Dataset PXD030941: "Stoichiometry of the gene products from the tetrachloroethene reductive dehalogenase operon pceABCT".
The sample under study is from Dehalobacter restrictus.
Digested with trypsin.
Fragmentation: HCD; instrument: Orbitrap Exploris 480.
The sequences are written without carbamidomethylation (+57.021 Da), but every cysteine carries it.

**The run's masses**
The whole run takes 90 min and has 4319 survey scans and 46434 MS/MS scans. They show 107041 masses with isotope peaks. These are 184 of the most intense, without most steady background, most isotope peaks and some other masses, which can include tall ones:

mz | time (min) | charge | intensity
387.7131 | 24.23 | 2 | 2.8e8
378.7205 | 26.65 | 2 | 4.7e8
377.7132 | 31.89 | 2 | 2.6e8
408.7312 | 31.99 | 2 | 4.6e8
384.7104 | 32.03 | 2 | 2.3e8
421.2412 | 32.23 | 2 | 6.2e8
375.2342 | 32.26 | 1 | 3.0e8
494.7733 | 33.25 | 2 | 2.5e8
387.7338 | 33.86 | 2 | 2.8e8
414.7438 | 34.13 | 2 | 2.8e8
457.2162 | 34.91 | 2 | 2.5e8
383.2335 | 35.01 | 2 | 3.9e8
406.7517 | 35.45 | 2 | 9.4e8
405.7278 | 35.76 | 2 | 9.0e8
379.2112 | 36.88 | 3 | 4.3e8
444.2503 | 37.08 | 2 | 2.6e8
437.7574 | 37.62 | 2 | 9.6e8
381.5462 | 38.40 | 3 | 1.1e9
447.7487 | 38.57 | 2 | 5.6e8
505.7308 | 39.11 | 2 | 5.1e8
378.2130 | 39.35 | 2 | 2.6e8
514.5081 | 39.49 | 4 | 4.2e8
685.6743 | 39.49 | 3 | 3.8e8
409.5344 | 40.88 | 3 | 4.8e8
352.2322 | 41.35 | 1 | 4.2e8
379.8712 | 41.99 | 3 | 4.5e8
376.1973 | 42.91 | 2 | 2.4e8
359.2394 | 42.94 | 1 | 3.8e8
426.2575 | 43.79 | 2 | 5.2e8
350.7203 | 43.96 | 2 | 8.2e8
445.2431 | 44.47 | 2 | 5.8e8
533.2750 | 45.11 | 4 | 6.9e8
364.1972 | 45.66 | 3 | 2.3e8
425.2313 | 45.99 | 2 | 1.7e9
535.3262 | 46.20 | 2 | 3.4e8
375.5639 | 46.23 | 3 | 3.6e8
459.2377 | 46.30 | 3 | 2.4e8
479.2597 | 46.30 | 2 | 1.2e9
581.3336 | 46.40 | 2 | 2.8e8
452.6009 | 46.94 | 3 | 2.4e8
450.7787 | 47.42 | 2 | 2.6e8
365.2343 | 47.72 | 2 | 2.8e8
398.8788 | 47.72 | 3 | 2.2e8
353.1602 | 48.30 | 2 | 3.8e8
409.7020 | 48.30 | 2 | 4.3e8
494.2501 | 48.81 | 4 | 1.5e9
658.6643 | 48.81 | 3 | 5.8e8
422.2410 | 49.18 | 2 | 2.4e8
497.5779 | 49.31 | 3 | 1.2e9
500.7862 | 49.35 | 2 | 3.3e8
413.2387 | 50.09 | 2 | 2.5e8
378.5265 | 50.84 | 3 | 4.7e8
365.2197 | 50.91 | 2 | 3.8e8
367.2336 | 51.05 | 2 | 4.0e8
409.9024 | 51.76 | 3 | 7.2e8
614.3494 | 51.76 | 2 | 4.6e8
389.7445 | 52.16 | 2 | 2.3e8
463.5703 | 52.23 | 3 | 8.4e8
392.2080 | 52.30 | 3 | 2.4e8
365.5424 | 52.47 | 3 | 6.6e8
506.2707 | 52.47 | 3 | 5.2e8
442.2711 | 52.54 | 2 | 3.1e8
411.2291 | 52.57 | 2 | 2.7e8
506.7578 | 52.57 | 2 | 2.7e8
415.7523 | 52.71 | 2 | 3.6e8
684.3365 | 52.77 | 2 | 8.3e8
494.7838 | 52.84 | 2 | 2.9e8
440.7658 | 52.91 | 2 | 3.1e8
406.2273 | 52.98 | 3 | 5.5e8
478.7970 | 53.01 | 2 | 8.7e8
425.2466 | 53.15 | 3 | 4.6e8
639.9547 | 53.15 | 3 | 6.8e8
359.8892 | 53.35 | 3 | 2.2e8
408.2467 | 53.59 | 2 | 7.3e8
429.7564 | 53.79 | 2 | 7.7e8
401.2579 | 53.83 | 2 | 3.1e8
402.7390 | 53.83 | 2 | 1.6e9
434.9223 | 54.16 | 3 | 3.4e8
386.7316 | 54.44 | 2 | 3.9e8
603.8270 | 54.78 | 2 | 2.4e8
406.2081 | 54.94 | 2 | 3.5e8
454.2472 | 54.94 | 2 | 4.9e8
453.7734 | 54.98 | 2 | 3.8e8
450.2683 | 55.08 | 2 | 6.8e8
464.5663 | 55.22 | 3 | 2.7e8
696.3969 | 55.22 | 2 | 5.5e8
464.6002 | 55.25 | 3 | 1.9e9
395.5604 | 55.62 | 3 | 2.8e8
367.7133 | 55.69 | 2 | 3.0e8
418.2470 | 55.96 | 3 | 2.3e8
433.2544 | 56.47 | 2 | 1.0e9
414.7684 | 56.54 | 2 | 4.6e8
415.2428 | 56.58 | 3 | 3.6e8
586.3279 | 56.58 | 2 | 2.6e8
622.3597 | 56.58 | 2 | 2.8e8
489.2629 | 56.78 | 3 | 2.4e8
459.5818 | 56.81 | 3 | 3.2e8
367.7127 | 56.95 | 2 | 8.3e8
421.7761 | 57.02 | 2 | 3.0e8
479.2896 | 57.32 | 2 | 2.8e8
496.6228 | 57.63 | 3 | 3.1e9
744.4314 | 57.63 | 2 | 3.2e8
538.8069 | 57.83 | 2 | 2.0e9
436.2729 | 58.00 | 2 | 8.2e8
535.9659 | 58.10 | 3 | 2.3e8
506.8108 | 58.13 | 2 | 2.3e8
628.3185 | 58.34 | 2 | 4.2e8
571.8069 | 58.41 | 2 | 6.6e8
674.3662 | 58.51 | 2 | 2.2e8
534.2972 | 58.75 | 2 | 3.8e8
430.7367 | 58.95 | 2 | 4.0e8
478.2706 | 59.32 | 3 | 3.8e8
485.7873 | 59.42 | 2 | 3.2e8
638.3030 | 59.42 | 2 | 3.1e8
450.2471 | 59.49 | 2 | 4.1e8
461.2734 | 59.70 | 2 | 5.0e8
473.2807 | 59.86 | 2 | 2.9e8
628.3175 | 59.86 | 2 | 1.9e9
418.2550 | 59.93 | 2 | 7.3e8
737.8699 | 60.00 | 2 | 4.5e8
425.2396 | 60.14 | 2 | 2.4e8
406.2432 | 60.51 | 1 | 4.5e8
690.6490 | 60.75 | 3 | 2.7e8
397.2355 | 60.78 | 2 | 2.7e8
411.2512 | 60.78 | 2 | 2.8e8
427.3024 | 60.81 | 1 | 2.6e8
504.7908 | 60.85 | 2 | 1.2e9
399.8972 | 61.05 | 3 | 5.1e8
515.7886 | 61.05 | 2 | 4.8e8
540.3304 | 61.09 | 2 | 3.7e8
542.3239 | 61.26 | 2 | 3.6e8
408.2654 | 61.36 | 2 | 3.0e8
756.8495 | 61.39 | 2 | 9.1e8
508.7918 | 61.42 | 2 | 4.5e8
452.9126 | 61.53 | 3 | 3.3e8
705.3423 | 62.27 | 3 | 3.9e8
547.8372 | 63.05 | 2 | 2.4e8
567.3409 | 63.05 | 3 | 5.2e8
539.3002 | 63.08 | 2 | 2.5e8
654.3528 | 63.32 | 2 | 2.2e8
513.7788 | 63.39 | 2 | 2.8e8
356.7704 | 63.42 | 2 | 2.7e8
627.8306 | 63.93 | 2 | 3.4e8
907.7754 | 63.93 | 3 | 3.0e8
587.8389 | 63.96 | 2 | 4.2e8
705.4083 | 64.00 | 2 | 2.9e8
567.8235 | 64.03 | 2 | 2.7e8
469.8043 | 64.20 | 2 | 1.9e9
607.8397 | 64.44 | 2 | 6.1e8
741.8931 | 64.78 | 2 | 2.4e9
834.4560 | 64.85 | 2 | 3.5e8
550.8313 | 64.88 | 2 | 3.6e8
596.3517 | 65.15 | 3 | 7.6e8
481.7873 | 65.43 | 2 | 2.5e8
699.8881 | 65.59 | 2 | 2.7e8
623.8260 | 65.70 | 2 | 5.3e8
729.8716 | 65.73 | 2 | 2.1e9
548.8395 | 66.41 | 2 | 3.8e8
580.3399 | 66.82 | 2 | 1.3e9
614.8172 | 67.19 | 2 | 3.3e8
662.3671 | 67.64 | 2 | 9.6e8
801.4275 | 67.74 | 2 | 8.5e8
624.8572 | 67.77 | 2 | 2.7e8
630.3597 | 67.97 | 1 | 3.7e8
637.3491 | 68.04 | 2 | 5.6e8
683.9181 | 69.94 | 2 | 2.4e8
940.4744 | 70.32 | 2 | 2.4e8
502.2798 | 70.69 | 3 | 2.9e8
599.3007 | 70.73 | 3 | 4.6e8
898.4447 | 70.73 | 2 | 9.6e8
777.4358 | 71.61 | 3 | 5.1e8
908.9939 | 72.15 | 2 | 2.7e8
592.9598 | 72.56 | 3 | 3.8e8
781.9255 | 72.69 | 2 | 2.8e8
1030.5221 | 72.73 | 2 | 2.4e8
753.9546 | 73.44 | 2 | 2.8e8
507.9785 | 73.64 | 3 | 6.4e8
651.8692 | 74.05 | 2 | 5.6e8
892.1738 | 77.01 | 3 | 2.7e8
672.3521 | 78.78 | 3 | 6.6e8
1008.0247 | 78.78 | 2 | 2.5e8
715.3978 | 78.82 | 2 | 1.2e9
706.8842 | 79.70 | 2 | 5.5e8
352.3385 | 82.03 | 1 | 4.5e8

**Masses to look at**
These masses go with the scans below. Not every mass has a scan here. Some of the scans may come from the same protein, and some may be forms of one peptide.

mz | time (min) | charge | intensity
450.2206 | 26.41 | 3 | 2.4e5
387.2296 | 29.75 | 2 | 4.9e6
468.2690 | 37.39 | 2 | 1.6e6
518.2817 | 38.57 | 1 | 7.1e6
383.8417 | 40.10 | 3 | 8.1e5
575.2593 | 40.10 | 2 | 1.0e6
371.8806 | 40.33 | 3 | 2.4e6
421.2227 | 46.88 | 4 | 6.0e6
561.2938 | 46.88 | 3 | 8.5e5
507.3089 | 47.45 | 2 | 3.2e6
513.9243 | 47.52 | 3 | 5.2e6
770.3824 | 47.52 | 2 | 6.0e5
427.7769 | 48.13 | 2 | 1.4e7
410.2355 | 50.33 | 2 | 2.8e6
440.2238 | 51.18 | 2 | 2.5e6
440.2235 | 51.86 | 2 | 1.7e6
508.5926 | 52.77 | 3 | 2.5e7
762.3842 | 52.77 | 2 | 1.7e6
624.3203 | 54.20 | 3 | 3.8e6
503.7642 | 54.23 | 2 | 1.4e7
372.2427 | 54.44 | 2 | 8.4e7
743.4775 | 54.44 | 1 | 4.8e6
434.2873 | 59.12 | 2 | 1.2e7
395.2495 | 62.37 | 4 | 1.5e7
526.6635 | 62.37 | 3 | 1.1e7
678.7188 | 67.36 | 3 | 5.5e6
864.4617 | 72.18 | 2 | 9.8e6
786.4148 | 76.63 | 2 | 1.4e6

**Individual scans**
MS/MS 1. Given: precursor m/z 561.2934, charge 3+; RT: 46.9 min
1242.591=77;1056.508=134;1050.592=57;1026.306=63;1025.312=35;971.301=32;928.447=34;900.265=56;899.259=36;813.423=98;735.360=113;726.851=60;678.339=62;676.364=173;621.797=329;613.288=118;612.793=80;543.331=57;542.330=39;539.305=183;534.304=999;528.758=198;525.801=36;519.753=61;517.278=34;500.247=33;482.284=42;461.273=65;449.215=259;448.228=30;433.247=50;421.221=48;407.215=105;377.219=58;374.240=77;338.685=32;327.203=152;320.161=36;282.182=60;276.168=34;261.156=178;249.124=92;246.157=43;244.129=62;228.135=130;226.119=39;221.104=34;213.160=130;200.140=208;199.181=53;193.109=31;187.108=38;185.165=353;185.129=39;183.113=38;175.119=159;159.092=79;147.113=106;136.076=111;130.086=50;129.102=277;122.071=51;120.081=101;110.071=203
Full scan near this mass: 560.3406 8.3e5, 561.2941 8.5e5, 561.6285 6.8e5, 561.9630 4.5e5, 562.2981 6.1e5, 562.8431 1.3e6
Ranked matches:
1) VINIWGADHHGHVAR (99%)
Explained peaks: 110.071 H immonium, 159.092 W immonium, 175.119 y1, 185.165 a2, 200.140 internal-IN-CO, 213.160 b2, 228.135 internal-IN, 246.157 y2, 327.203 b3, 338.685 y6^2, 407.215 y7^2, 482.284 y4, 500.247 y9^2, 519.753 y10-H2O^2, 528.758 y10^2, 539.305 y5, 612.793 y11-H2O^2, 613.288 y11-NH3^2, 621.797 y11^2, 676.364 y6, 678.339 y12^2, 726.851 y13-NH3^2, 735.360 y13^2, 813.423 y7, 928.447 y8, 1056.508 y10, 1242.591 y11

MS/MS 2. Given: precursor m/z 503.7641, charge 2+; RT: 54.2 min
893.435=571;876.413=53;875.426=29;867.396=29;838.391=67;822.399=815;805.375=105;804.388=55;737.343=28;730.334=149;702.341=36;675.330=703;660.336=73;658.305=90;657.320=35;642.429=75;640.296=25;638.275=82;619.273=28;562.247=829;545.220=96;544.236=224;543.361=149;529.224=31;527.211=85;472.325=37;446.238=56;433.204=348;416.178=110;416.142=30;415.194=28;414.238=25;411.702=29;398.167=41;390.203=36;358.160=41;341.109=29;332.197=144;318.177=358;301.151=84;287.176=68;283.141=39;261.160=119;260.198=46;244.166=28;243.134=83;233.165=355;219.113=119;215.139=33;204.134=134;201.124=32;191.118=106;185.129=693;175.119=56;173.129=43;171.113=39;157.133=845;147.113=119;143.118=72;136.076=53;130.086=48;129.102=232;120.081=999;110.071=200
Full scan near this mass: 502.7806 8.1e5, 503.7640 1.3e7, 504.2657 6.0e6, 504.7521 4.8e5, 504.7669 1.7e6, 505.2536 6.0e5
Ranked matches:
1) IAFLEDNGK (99%)
Explained peaks: 120.081 F immonium, 129.102 y1-H2O, 130.086 y1-NH3, 147.113 y1, 157.133 a2, 185.129 b2, 191.118 internal-AF-CO, 204.134 y2, 215.139 internal-LE-CO, 219.113 internal-AF, 233.165 internal-FL-CO, 243.134 internal-LE, 261.160 internal-FL, 301.151 y3-NH3, 318.177 y3, 332.197 b3, 358.160 internal-LED, 390.203 internal-FLE, 411.702 y7^2, 415.194 y4-H2O, 416.142 internal-EDNG, 416.178 y4-NH3, 433.204 y4, 544.236 y5-H2O, 545.220 y5-NH3, 562.247 y5, 657.320 y6-H2O, 658.305 y6-NH3, 675.330 y6, 804.388 y7-H2O, 805.375 y7-NH3, 822.399 y7, 875.426 y8-H2O, 876.413 y8-NH3, 893.435 y8

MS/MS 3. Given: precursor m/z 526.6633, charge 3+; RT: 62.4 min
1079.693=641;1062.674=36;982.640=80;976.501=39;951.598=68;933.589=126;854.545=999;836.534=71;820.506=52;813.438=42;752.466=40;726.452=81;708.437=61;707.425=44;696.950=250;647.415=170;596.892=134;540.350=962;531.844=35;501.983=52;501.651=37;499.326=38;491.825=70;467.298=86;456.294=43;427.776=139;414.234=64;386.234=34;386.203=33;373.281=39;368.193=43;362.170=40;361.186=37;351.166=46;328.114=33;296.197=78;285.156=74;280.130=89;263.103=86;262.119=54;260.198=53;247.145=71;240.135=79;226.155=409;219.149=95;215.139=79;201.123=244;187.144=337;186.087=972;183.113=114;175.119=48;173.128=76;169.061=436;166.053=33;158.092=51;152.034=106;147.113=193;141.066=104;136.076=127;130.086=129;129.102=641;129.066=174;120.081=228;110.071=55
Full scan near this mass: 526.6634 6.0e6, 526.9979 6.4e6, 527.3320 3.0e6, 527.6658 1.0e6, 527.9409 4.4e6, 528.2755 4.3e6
Ranked matches:
1) GQVTIPKPIRDLLK (99%)
Explained peaks: 129.102 y1-H2O, 130.086 y1-NH3, 147.113 y1, 158.092 a2, 169.061 b2-NH3, 173.128 internal-VT-CO, 183.113 internal-VT-H2O, 186.087 b2, 187.144 y3^2, 201.123 internal-VT, 215.139 internal-TI, 226.155 internal-PK, 260.198 y2, 285.156 b3, 368.193 b4-H2O, 373.281 y3, 386.203 b4, 427.776 y7^2, 491.825 y8^2, 540.350 y9^2, 596.892 y10^2, 647.415 y11^2, 696.950 y12^2, 707.425 b13-H2O^2, 708.437 internal-PIRDLL, 752.466 y13-NH3^2, 836.534 y7-H2O, 854.545 y7, 982.640 y8, 1062.674 y9-NH3, 1079.693 y9

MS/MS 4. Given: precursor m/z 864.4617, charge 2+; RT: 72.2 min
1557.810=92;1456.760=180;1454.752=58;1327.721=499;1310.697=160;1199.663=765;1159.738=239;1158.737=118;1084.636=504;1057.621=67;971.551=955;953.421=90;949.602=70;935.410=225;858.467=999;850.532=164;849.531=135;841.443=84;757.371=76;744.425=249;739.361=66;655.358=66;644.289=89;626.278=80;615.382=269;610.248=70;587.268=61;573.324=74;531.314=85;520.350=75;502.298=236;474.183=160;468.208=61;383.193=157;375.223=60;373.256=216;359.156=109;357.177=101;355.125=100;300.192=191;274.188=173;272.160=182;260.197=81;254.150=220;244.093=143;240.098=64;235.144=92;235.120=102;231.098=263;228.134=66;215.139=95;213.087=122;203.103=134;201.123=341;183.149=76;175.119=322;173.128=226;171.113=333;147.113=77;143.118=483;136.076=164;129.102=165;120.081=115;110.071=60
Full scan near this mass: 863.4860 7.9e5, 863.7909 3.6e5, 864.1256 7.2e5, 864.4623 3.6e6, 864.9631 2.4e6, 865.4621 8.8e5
Ranked matches:
1) GITEQDLLNELEVVR (99%)
Explained peaks: 143.118 a2, 171.113 b2, 175.119 y1, 203.103 internal-TE-CO, 213.087 internal-TE-H2O, 215.139 internal-IT, 228.134 internal-LN, 231.098 internal-TE, 244.093 internal-QD, 254.150 b3-H2O, 272.160 b3, 274.188 y2, 357.177 internal-QDL, 359.156 internal-TEQ, 373.256 y3, 383.193 b4-H2O, 474.183 internal-TEQD, 502.298 y4, 615.382 y5, 626.278 b6-H2O, 644.289 b6, 655.358 y11-H2O^2, 739.361 b7-H2O, 744.425 y6, 757.371 b7, 841.443 y7-NH3, 858.467 y7, 971.551 y8, 1084.636 y9, 1199.663 y10, 1310.697 y11-NH3, 1327.721 y11, 1456.760 y12, 1557.810 y13

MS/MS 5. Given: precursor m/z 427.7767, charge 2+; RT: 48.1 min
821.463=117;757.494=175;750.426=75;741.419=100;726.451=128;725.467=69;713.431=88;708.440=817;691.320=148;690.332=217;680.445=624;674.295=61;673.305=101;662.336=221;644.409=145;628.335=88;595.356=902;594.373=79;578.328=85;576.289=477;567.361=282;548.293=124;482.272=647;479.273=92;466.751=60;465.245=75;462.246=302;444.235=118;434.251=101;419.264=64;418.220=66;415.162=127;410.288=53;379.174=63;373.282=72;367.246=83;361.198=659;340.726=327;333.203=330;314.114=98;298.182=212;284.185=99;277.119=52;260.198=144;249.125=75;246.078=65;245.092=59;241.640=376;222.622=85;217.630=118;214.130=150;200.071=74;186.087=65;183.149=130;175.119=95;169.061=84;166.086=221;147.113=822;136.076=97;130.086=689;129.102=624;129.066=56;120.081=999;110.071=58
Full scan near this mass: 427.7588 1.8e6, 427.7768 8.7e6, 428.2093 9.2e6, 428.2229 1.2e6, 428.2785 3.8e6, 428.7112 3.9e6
Against scan 3, the neutral mass is about 723.43 Da lighter. Shared peaks include that scan's y1, y2 and y3.
Ranked matches:
1) PIRDLLK (99%)
Explained peaks: 129.102 y1-H2O, 130.086 y1-NH3, 147.113 y1, 183.149 a2, 241.640 b4^2, 260.198 y2, 298.182 b5^2, 367.246 b3, 373.282 y3, 419.264 prec-NH3^2, 465.245 b4-NH3, 482.272 b4, 567.361 a5, 578.328 b5-NH3, 595.356 b5, 644.409 y5, 680.445 a6, 708.440 b6, 757.494 y6

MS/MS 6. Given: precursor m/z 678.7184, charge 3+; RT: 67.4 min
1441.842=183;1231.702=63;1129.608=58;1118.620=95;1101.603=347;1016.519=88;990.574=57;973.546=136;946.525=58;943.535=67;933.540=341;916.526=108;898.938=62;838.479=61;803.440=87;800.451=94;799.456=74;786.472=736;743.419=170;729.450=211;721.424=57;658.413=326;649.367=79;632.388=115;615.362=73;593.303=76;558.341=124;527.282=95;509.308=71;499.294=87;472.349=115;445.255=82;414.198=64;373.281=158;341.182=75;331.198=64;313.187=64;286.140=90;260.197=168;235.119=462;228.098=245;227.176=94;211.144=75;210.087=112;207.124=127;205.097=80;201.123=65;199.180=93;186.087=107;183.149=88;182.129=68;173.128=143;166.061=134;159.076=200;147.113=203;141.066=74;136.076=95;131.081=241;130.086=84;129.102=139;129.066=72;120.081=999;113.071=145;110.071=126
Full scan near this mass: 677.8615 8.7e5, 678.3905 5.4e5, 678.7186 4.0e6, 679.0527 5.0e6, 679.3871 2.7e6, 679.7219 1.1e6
Ranked matches:
1) GTSIPHPILGQFGAGEVLLK (99%)
Explained peaks: 110.071 H immonium, 120.081 F immonium, 129.066 internal-GA, 129.102 y1-H2O, 130.086 y1-NH3, 131.081 a2, 141.066 b2-H2O, 147.113 y1, 159.076 b2, 173.128 internal-SI-CO, 183.149 internal-IP-CO, 186.087 internal-GQ, 199.180 internal-IL-CO, 201.123 internal-SI, 205.097 internal-FG, 207.124 internal-PH-CO, 211.144 internal-IP, 227.176 internal-IL, 228.098 b3-H2O, 235.119 internal-PH, 260.197 y2, 286.140 internal-GEV, 341.182 b4-H2O, 373.281 y3, 445.255 internal-IPHP, 472.349 y4, 509.308 internal-PILGQ, 558.341 internal-PHPIL, 593.303 b6, 615.362 internal-PHPILG, 658.413 y6, 721.424 y14^2, 729.450 y7, 786.472 y8, 803.440 b8, 838.479 y16^2, 916.526 b9, 933.540 y9, 973.546 b10, 1101.603 b11, 1118.620 y11, 1231.702 y12, 1441.842 y14

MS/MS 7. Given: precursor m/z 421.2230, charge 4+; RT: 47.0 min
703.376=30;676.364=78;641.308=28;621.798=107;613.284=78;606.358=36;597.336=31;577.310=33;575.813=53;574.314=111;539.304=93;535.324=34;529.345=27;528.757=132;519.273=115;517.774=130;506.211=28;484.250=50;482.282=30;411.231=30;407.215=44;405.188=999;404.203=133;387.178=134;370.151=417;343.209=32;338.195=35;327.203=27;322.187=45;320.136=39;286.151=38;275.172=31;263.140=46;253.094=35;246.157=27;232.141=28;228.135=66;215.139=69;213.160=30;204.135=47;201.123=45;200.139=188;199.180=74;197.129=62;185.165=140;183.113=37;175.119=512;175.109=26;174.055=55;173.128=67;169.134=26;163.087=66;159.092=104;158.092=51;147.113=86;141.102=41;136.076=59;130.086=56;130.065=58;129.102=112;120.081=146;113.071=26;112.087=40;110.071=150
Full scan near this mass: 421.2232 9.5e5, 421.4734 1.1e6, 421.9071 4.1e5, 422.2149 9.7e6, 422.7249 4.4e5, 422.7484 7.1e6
Same neutral mass as scan 1, at another charge and at about the same time. Recurring here: scan 1's y1, y2, y4, y5, y6, y7^2, y10^2 and y11^2.
Ranked matches:
1) VINIWGADHHGHVAR (99%)
Explained peaks: 110.071 H immonium, 112.087 R-NH3 immonium, 158.092 y1-NH3, 159.092 W immonium, 175.119 y1, 185.165 a2, 213.160 b2, 246.157 y2, 327.203 b3, 407.215 y7^2, 482.282 y4, 528.757 y10^2, 539.304 y5, 613.284 y11-NH3^2, 621.798 y11^2, 676.364 y6

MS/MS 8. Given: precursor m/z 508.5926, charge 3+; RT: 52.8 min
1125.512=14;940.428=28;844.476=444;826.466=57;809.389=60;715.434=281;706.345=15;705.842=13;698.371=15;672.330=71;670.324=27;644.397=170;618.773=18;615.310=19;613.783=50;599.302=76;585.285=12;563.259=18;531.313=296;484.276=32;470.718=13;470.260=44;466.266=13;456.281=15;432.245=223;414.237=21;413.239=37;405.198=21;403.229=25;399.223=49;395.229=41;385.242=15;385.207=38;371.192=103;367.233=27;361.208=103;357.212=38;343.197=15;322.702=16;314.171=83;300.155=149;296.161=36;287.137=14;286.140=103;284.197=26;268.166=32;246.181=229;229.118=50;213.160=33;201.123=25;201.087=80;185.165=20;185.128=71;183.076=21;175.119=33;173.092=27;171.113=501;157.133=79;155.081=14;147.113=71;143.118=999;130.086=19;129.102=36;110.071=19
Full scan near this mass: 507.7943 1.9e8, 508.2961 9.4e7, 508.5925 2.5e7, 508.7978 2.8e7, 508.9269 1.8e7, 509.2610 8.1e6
Ranked matches:
1) IALTGQMHGPDLDR (90%)
Explained peaks: 110.071 H immonium, 157.133 a2, 175.119 y1, 185.128 b2, 403.229 y3, 405.198 y7^2, 456.281 b5, 470.718 y8^2, 563.259 y10^2, 613.783 y11^2, 615.310 y5, 670.324 y12^2, 672.330 y6, 705.842 y13^2, 706.345 y13^2 M+1, 809.389 y7, 940.428 y8, 1125.512 y10
Likely also present: AVEAIVADVK (2+), giving 147.113 y1, 171.113 b2, 246.181 y2, 300.155 b3, 361.208 y3, 371.192 b4, 432.245 y4, 484.276 b5, 531.313 y5, 644.397 y6, 715.434 y7, 844.476 y8

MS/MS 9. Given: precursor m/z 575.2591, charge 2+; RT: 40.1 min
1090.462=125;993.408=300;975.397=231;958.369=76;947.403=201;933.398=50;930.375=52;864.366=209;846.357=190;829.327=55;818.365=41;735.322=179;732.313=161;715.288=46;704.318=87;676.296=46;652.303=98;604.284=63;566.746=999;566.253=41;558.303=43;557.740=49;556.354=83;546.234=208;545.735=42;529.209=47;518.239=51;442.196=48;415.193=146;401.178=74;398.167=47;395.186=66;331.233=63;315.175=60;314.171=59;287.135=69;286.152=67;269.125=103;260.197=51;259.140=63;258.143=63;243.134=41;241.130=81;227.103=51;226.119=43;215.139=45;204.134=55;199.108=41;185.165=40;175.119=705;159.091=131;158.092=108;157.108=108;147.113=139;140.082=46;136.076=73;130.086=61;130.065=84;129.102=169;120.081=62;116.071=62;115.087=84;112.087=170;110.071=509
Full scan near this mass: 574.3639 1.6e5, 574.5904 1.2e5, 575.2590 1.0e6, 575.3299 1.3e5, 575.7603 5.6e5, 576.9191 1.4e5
Ranked matches:
1) REEMWNER (99%)
Explained peaks: 112.087 R-NH3 immonium, 157.108 y1-H2O, 158.092 y1-NH3, 159.091 W immonium, 175.119 y1, 269.125 b2-NH3, 286.152 b2, 287.135 y2-NH3, 398.167 b3-NH3, 401.178 y3-NH3, 415.193 b3, 518.239 a4, 529.209 b4-NH3, 546.234 b4, 566.253 prec-H2O^2, 566.746 prec-NH3^2, 604.284 y4, 704.318 a5, 715.288 b5-NH3, 732.313 b5, 735.322 y5, 818.365 a6, 829.327 b6-NH3, 846.357 b6, 864.366 y6, 947.403 a7, 958.369 b7-NH3, 975.397 b7, 993.408 y7

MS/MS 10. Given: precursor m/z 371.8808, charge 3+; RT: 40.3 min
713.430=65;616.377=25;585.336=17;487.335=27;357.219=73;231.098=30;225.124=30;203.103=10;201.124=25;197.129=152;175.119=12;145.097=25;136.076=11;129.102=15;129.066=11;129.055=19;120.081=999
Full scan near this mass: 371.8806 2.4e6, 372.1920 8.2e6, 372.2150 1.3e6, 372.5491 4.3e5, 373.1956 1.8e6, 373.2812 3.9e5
Ranked matches:
1) ATEVPEAIRK (90%)
Explained peaks: 129.102 y1-H2O, 145.097 a2, 357.219 y6^2, 487.335 y4, 616.377 y5, 713.430 y6

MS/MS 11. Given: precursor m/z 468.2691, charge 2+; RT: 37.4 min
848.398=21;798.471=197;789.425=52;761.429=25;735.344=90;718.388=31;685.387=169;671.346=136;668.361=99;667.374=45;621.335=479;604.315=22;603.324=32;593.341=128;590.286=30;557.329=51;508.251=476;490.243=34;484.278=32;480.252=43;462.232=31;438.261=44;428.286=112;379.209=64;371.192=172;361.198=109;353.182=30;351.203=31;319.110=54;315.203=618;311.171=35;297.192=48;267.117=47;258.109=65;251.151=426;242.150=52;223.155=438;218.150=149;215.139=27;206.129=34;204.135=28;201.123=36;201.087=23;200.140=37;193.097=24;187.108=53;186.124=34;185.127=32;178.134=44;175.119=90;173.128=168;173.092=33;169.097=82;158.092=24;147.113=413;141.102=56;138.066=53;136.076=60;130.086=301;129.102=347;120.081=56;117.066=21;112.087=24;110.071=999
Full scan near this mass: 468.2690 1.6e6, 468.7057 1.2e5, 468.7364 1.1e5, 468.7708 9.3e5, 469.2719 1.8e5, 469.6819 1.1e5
Ranked matches:
1) HLQELPAK (99%)
Explained peaks: 110.071 H immonium, 129.102 y1-H2O, 130.086 y1-NH3, 141.102 internal-PA-CO, 147.113 y1, 169.097 internal-PA, 200.140 y2-H2O, 201.123 y2-NH3, 218.150 y2, 223.155 a2, 242.150 internal-LQ, 251.151 b2, 258.109 internal-QE, 297.192 y3-H2O, 311.171 b5^2, 315.203 y3, 353.182 internal-LQE-H2O, 361.198 b3-H2O, 371.192 internal-LQE, 379.209 b3, 428.286 y4, 480.252 a4, 484.278 internal-LQEL, 490.243 b4-H2O, 508.251 b4, 557.329 y5, 593.341 a5, 603.324 b5-H2O, 621.335 b5, 667.374 y6-H2O, 668.361 y6-NH3, 685.387 y6, 718.388 b6, 761.429 a7, 789.425 b7, 798.471 y7

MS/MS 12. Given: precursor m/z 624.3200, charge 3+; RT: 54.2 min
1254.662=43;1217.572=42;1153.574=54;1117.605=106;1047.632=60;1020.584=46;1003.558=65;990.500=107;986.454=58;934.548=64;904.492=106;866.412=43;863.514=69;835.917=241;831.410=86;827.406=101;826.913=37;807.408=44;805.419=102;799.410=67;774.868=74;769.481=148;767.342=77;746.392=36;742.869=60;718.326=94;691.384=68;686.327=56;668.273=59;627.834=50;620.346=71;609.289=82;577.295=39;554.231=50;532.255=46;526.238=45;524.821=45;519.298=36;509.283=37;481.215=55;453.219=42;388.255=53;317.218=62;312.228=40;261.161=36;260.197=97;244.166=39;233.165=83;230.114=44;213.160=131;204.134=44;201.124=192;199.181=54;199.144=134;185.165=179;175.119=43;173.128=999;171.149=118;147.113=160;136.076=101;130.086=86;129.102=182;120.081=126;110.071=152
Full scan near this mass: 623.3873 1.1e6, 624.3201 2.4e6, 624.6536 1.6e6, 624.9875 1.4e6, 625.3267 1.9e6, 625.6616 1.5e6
Ranked matches:
1) SLGSSNAHNVVNATMAGLK (99%)
Explained peaks: 110.071 H immonium, 129.102 y1-H2O, 130.086 y1-NH3, 147.113 y1, 171.149 internal-VV-CO, 173.128 a2, 199.144 internal-VV, 201.124 b2, 260.197 y2, 317.218 y3, 388.255 y4, 519.298 y5, 620.346 y6, 627.834 y12^2, 691.384 y7, 805.419 y8, 807.408 y16^2, 826.913 y17-H2O^2, 827.406 y17-NH3^2, 835.917 y17^2, 904.492 y9, 1003.558 y10, 1117.605 y11, 1254.662 y12

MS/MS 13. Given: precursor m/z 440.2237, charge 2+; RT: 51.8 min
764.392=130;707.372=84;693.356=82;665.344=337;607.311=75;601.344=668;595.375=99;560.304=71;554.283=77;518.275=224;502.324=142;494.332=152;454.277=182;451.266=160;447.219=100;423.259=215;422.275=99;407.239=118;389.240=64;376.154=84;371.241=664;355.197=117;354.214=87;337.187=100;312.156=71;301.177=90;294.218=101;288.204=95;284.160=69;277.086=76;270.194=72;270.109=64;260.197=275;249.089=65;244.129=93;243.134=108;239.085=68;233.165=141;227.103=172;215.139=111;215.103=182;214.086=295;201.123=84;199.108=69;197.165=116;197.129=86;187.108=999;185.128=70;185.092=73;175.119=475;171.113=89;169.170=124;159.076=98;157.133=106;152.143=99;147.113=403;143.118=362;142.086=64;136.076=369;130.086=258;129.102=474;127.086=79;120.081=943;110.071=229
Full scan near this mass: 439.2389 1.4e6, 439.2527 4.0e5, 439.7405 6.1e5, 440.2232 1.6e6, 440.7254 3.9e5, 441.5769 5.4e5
Ranked matches:
1) DVFM(+15.99)PVR (98%)
Explained peaks: 120.081 F immonium, 175.119 y1, 187.108 a2, 215.103 b2, 354.214 y3-NH3, 371.241 y3, 454.277 y4-CH4SO, 518.275 y4, 601.344 y5-CH4SO, 665.344 y5

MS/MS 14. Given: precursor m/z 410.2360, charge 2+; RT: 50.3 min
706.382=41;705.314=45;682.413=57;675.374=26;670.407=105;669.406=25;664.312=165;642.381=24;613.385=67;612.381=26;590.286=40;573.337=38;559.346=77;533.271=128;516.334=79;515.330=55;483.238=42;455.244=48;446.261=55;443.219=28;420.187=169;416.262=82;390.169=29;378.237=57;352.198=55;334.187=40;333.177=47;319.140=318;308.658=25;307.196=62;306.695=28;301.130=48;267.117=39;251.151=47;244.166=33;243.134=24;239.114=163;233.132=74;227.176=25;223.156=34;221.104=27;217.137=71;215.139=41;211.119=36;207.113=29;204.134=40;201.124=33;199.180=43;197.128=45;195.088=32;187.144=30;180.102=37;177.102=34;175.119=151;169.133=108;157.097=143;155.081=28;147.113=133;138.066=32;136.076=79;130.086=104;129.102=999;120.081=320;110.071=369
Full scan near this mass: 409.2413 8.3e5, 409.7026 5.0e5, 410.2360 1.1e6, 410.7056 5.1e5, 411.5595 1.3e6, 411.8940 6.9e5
Ranked matches:
1) IM(+15.99)ELLGK (85%)
2) M(+15.99)LILEGK (5%)
Another sequence also explains some of the peaks.
Explained peaks for the leading candidate: 129.102 y1-H2O, 130.086 y1-NH3, 147.113 y1, 197.128 b2-CH4SO, 204.134 y2, 233.132 a2, 378.237 prec-CH4SO^2, 390.169 b3, 559.346 y5, 642.381 y6-CH4SO, 706.382 y6

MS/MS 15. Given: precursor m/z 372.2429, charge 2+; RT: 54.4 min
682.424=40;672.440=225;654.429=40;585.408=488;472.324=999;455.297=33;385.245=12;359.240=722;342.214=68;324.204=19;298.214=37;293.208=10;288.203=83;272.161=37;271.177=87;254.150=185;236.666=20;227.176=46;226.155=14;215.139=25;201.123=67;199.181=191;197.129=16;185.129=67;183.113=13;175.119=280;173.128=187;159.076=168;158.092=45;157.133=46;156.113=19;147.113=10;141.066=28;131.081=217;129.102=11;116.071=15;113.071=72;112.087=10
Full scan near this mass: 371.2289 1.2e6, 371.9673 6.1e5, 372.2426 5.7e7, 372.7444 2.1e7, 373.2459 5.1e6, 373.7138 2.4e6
Ranked matches:
1) ASLIALR (95%)
Explained peaks: 112.087 R-NH3 immonium, 131.081 a2, 141.066 b2-H2O, 157.133 internal-IA-CO, 158.092 y1-NH3, 159.076 b2, 173.128 internal-SL-CO, 175.119 y1, 183.113 internal-SL-H2O, 185.129 internal-IA, 199.181 internal-LI-CO, 201.123 internal-SL, 227.176 internal-LI, 236.666 y4^2, 254.150 b3-H2O, 271.177 y2-NH3, 272.161 b3, 288.203 y2, 293.208 y5^2, 298.214 internal-LIA, 342.214 y3-NH3, 359.240 y3, 385.245 b4, 455.297 y4-NH3, 472.324 y4, 585.408 y5, 654.429 y6-H2O, 672.440 y6

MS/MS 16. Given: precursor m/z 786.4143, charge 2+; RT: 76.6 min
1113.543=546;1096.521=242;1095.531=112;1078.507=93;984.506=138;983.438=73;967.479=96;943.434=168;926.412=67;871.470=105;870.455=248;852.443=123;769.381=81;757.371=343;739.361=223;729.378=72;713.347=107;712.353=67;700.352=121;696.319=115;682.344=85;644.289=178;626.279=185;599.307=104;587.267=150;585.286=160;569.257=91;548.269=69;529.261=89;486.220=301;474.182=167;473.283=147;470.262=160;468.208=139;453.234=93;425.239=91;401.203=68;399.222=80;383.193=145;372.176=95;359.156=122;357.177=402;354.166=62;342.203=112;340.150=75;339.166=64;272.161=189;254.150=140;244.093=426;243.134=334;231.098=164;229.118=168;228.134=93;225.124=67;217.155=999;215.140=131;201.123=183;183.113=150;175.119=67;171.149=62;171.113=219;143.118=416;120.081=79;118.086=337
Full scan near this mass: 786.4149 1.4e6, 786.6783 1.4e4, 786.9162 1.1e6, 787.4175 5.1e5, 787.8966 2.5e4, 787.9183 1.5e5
Against scan 4, this peptide measures about 156.09 Da lighter. Shared peaks include that scan's b2, b3, b6 and b7. Moved by the same mass: scan 4's y3 to 217.155 (y2 here).
Ranked matches:
1) GITEQDLLNELEVV (99%)
Explained peaks: 118.086 y1, 143.118 a2, 171.113 b2, 201.123 internal-DL-CO, 215.140 internal-IT, 217.155 y2, 225.124 internal-EL-H2O, 228.134 internal-LN, 229.118 internal-DL, 231.098 internal-TE, 243.134 internal-EL, 244.093 internal-QD, 254.150 b3-H2O, 272.161 b3, 342.203 internal-DLL, 354.166 internal-ELE-H2O, 357.177 internal-QDL, 359.156 internal-TEQ, 372.176 internal-ELE, 383.193 b4-H2O, 401.203 b4, 470.262 internal-QDLL, 474.182 internal-TEQD, 486.220 internal-EQDL, 529.261 b5, 626.279 b6-H2O, 644.289 b6, 729.378 a7, 739.361 b7-H2O, 757.371 b7, 852.443 b8-H2O, 870.455 b8, 967.479 b9-NH3, 984.506 b9, 1095.531 b10-H2O, 1096.521 b10-NH3, 1113.543 b10

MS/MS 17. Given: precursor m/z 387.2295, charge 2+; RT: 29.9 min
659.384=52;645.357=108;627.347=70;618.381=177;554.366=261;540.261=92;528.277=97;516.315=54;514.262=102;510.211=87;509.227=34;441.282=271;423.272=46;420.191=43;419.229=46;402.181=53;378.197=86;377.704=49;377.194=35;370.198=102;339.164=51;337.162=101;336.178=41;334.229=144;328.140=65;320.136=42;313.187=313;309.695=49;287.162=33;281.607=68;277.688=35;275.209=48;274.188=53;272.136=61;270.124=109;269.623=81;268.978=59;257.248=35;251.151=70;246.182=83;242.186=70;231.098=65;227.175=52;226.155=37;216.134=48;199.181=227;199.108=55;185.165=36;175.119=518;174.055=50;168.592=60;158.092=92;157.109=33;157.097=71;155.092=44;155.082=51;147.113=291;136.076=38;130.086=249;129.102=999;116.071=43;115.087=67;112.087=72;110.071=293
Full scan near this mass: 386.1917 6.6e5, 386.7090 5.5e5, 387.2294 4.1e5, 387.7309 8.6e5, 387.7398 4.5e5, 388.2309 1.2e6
Ranked matches: unidentified

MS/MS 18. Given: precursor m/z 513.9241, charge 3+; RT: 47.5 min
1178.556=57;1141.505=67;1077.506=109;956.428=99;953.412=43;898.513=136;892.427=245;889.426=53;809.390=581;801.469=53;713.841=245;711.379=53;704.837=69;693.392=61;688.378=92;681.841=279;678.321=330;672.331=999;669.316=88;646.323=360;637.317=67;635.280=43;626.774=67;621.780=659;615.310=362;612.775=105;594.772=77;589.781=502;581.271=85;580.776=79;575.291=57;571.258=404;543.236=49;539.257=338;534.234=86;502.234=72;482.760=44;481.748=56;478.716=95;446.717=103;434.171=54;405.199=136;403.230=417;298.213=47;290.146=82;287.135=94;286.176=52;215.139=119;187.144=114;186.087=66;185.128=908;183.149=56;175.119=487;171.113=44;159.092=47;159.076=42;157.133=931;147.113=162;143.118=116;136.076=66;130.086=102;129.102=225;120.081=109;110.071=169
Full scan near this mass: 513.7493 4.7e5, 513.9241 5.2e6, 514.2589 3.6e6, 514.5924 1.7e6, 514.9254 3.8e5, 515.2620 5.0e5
Relative to scan 8, the neutral mass is about 15.99 Da heavier. Recurring here: that scan's b2, y1, y3, y5, y6, y7 and y7^2. Moved by the same mass, divided by the ion's charge: scan 8's y8 to 956.428, y8^2 to 478.716, y10 to 1141.505, y10^2 to 571.258, y11^2 to 621.780.
Ranked matches:
1) IALTGQM(+15.99)HGPDLDR (99%)
Explained peaks: 110.071 H immonium, 157.133 a2, 159.076 internal-TG, 175.119 y1, 185.128 b2, 186.087 internal-GQ, 187.144 internal-LT-CO, 215.139 internal-LT, 286.176 internal-ALT, 287.135 internal-TGQ, 290.146 y2, 298.213 b3, 403.230 y3, 405.199 y7^2, 434.171 internal-TGQM(+15.99), 446.717 y8-CH4SO^2, 478.716 y8^2, 534.234 y9-NH3^2, 539.257 y10-CH4SO^2, 571.258 y10^2, 589.781 y11-CH4SO^2, 612.775 y11-H2O^2, 615.310 y5, 621.780 y11^2, 646.323 y12-CH4SO^2, 669.316 y12-H2O^2, 672.331 y6, 678.321 y12^2, 681.841 y13-CH4SO^2, 704.837 y13-H2O^2, 713.841 y13^2, 809.390 y7, 892.427 y8-CH4SO, 956.428 y8, 1077.506 y10-CH4SO, 1141.505 y10, 1178.556 y11-CH4SO

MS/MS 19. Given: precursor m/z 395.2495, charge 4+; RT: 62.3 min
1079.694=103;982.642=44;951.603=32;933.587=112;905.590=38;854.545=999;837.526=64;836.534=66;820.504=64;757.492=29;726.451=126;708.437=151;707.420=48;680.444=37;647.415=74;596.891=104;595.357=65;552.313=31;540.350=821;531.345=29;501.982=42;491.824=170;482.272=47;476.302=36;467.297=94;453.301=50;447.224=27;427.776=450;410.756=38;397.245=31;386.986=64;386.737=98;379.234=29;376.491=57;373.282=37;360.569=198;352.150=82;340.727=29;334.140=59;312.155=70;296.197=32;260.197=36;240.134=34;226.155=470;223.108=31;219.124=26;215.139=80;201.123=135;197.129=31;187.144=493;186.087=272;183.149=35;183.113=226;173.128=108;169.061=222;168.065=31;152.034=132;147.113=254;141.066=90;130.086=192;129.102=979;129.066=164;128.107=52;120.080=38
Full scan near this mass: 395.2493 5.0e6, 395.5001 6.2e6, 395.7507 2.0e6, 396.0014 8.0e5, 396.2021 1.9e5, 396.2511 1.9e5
Same neutral mass as scan 3, at another charge and at about the same time. Recurring here: scan 3's y7, y7^2, y8, y8^2, y9, y9^2, y10^2 and y11^2.
Ranked matches:
1) GQVTIPKPIRDLLK (99%)
Explained peaks: 129.102 y1-H2O, 130.086 y1-NH3, 147.113 y1, 169.061 b2-NH3, 173.128 internal-VT-CO, 183.113 internal-VT-H2O, 186.087 b2, 187.144 y3^2, 197.129 internal-TI-H2O, 201.123 internal-VT, 215.139 internal-TI, 226.155 internal-PK, 260.197 y2, 360.569 y9^3, 373.282 y3, 427.776 y7^2, 482.272 internal-PIRD, 491.824 y8^2, 531.345 y9-H2O^2, 540.350 y9^2, 595.357 internal-PIRDL, 596.891 y10^2, 647.415 y11^2, 707.420 internal-PKPIRD, 708.437 internal-PIRDLL, 757.492 y6, 836.534 y7-H2O, 837.526 y7-NH3, 854.545 y7, 982.642 y8, 1079.694 y9

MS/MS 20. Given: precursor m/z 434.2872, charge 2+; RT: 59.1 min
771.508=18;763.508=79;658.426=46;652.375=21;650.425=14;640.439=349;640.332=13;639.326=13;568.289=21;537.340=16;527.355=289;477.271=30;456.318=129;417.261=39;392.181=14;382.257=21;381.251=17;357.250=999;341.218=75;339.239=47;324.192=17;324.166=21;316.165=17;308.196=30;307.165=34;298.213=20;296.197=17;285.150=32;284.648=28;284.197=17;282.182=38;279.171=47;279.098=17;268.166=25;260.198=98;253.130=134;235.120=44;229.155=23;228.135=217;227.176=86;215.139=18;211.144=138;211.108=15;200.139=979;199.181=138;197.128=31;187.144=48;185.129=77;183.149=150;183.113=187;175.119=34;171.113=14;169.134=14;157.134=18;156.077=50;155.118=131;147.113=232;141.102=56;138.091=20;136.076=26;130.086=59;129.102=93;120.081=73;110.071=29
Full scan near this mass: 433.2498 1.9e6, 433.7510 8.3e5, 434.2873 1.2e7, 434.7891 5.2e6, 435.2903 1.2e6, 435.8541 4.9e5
Ranked matches:
1) NLIAVPLK (99%)
Explained peaks: 129.102 y1-H2O, 130.086 y1-NH3, 147.113 y1, 157.134 internal-IA-CO, 169.134 internal-VP-CO, 171.113 internal-AV, 183.149 internal-PL-CO, 185.129 internal-IA, 197.128 internal-VP, 199.181 internal-LI-CO, 200.139 a2, 211.108 b2-NH3, 211.144 internal-PL, 227.176 internal-LI, 228.135 b2, 260.198 y2, 268.166 internal-AVP, 284.197 internal-IAV, 298.213 internal-LIA, 324.192 b3-NH3, 339.239 y3-H2O, 341.218 b3, 357.250 y3, 381.251 internal-IAVP, 456.318 y4, 527.355 y5, 640.439 y6

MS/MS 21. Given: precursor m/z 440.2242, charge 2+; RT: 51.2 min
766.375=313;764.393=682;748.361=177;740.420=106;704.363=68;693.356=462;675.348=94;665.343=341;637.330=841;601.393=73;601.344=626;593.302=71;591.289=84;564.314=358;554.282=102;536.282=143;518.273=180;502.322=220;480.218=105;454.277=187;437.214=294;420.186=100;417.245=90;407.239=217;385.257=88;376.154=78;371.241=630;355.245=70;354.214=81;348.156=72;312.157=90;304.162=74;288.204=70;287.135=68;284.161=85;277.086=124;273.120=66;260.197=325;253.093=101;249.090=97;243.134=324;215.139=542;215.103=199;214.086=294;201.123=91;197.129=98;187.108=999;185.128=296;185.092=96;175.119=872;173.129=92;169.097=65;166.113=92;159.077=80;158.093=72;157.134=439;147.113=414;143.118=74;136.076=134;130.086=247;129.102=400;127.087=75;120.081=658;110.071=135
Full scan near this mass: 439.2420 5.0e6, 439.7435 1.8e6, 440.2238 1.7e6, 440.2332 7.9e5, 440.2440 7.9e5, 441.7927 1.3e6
Same precursor as scan 13. Shared peaks include that scan's b2, y1, y3, y4 and y5.
Ranked matches:
1) DVFM(+15.99)PVR (98%)
Explained peaks: 120.081 F immonium, 158.093 y1-NH3, 175.119 y1, 187.108 a2, 215.103 b2, 354.214 y3-NH3, 371.241 y3, 454.277 y4-CH4SO, 518.273 y4, 601.344 y5-CH4SO, 665.343 y5
Likely also present: IAEFIER (2+), giving 185.128 b2, 304.162 y2, 417.245 y3, 564.314 y4, 693.356 y5, 764.393 y6

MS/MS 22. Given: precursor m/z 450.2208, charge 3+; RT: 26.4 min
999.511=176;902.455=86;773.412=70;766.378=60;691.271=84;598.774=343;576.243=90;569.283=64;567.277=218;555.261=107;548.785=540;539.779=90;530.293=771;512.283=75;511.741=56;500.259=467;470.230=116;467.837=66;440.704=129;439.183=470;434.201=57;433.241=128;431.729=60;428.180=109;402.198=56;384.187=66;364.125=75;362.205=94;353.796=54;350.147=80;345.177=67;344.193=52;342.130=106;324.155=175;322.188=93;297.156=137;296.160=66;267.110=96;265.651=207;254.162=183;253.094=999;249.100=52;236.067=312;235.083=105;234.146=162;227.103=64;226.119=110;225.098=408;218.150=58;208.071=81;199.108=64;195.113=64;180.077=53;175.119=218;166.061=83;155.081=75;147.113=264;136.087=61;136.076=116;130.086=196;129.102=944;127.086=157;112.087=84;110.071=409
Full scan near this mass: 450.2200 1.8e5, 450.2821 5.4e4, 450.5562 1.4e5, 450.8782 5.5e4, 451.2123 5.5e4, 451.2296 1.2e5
Ranked matches:
1) DHPPEDKPAQSK (99%)
Explained peaks: 110.071 H immonium, 129.102 y1-H2O, 130.086 y1-NH3, 147.113 y1, 195.113 internal-PP, 199.108 internal-PE-CO, 225.098 a2, 227.103 internal-PE, 234.146 y2, 235.083 b2-H2O, 253.094 b2, 265.651 y5^2, 297.156 internal-PAQ, 324.155 internal-PPE, 342.130 internal-PED, 344.193 y3-H2O, 345.177 y3-NH3, 350.147 b3, 362.205 y3, 384.187 internal-PAQS, 433.241 y4, 439.183 internal-PPED, 500.259 y9^2, 512.283 y5-H2O, 530.293 y5, 539.779 y10-H2O^2, 548.785 y10^2, 567.277 internal-PPEDK, 576.243 b5, 691.271 b6, 773.412 y7, 902.455 y8, 999.511 y9

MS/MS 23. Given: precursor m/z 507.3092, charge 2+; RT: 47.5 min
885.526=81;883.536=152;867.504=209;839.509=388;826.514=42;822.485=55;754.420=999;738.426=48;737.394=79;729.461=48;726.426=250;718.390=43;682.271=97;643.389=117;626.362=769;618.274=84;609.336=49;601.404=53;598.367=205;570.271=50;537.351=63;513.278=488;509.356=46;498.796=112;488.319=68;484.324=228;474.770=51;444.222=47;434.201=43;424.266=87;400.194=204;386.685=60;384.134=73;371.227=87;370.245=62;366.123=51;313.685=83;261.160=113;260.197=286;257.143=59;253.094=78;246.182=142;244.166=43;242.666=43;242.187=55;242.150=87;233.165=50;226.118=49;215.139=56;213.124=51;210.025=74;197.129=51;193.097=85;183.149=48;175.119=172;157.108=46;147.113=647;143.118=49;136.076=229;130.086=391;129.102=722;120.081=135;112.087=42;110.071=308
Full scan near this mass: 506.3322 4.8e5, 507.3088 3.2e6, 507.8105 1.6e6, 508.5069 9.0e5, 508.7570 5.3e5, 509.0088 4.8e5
Ranked matches:
1) GAREVIQLK (90%)
Explained peaks: 112.087 R-NH3 immonium, 129.102 y1-H2O, 130.086 y1-NH3, 147.113 y1, 242.150 internal-IQ, 242.187 y2-H2O, 257.143 b5^2, 260.197 y2, 313.685 b6^2, 370.245 y3-H2O, 371.227 y3-NH3, 498.796 prec-NH3^2, 513.278 b5, 598.367 a6, 609.336 b6-NH3, 626.362 b6, 726.426 a7, 737.394 b7-NH3, 754.420 b7, 839.509 a8, 867.504 b8

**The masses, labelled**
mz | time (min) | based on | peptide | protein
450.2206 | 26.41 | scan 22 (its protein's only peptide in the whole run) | DHPPEDKPAQSK | Twin-arginine translocation protein (A0A857DIS5) (rests on one peptide)
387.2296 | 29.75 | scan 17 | unknown | -
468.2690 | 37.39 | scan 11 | HLQELPAK | -
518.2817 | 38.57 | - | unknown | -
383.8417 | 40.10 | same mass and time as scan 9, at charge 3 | REEMWNER | AbrB/MazE/SpoVT family DNA-binding domain-containing protein (A0A857DH82)
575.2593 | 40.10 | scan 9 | REEMWNER | AbrB/MazE/SpoVT family DNA-binding domain-containing protein (A0A857DH82)
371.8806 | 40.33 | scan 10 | ATEVPEAIRK | rpsE
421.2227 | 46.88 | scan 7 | VINIWGADHHGHVAR | -
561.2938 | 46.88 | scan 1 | VINIWGADHHGHVAR | -
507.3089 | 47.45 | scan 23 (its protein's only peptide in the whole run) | GAREVIQLK | pgi (rests on one peptide)
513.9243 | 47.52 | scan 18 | IALTGQM(+15.99)HGPDLDR | gltX
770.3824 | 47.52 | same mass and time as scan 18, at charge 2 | IALTGQM(+15.99)HGPDLDR | gltX
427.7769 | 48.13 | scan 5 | PIRDLLK | AbrB/MazE/SpoVT family DNA-binding domain-containing protein (A0A857DH82)
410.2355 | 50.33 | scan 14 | IM(+15.99)ELLGK | gltX
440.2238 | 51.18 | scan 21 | DVFM(+15.99)PVR | gltX
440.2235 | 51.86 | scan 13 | DVFM(+15.99)PVR | gltX
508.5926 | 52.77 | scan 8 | IALTGQMHGPDLDR | gltX
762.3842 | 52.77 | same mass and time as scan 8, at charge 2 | IALTGQMHGPDLDR | gltX
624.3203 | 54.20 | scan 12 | SLGSSNAHNVVNATMAGLK | rpsE
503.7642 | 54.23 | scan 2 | IAFLEDNGK | AbrB/MazE/SpoVT family DNA-binding domain-containing protein (A0A857DH82)
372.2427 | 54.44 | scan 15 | ASLIALR | AbrB/MazE/SpoVT family DNA-binding domain-containing protein (A0A857DH82)
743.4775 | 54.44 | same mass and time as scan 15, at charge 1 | ASLIALR | AbrB/MazE/SpoVT family DNA-binding domain-containing protein (A0A857DH82)
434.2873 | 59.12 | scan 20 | NLIAVPLK | rpsE
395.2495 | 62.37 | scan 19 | GQVTIPKPIRDLLK | AbrB/MazE/SpoVT family DNA-binding domain-containing protein (A0A857DH82)
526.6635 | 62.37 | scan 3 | GQVTIPKPIRDLLK | AbrB/MazE/SpoVT family DNA-binding domain-containing protein (A0A857DH82)
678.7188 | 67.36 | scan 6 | GTSIPHPILGQFGAGEVLLK | rpsE
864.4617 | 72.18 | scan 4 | GITEQDLLNELEVVR | AbrB/MazE/SpoVT family DNA-binding domain-containing protein (A0A857DH82)
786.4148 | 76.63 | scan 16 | GITEQDLLNELEVV | AbrB/MazE/SpoVT family DNA-binding domain-containing protein (A0A857DH82)

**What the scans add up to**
- Scans 2, 3, 4, 5, 9, 15, 16 and 19: 7 peptides of AbrB/MazE/SpoVT family DNA-binding domain-containing protein (GQ588_08465, A0A857DH82). These scans cover residues 10-23, 30-38, 44-50 and 64-85 of its 87 residues.
- Scans 6, 10, 12 and 20: 4 peptides of Small ribosomal subunit protein uS5 (rpsE, A0A857DEG5). These scans cover residues 53-62, 70-97 and 127-145 of its 165 residues.
- Scans 8, 13, 14, 18 and 21: 3 peptides of Glutamate--tRNA ligase (gltX, A0A857DG48). These scans cover residues 443-470 of its 485 residues.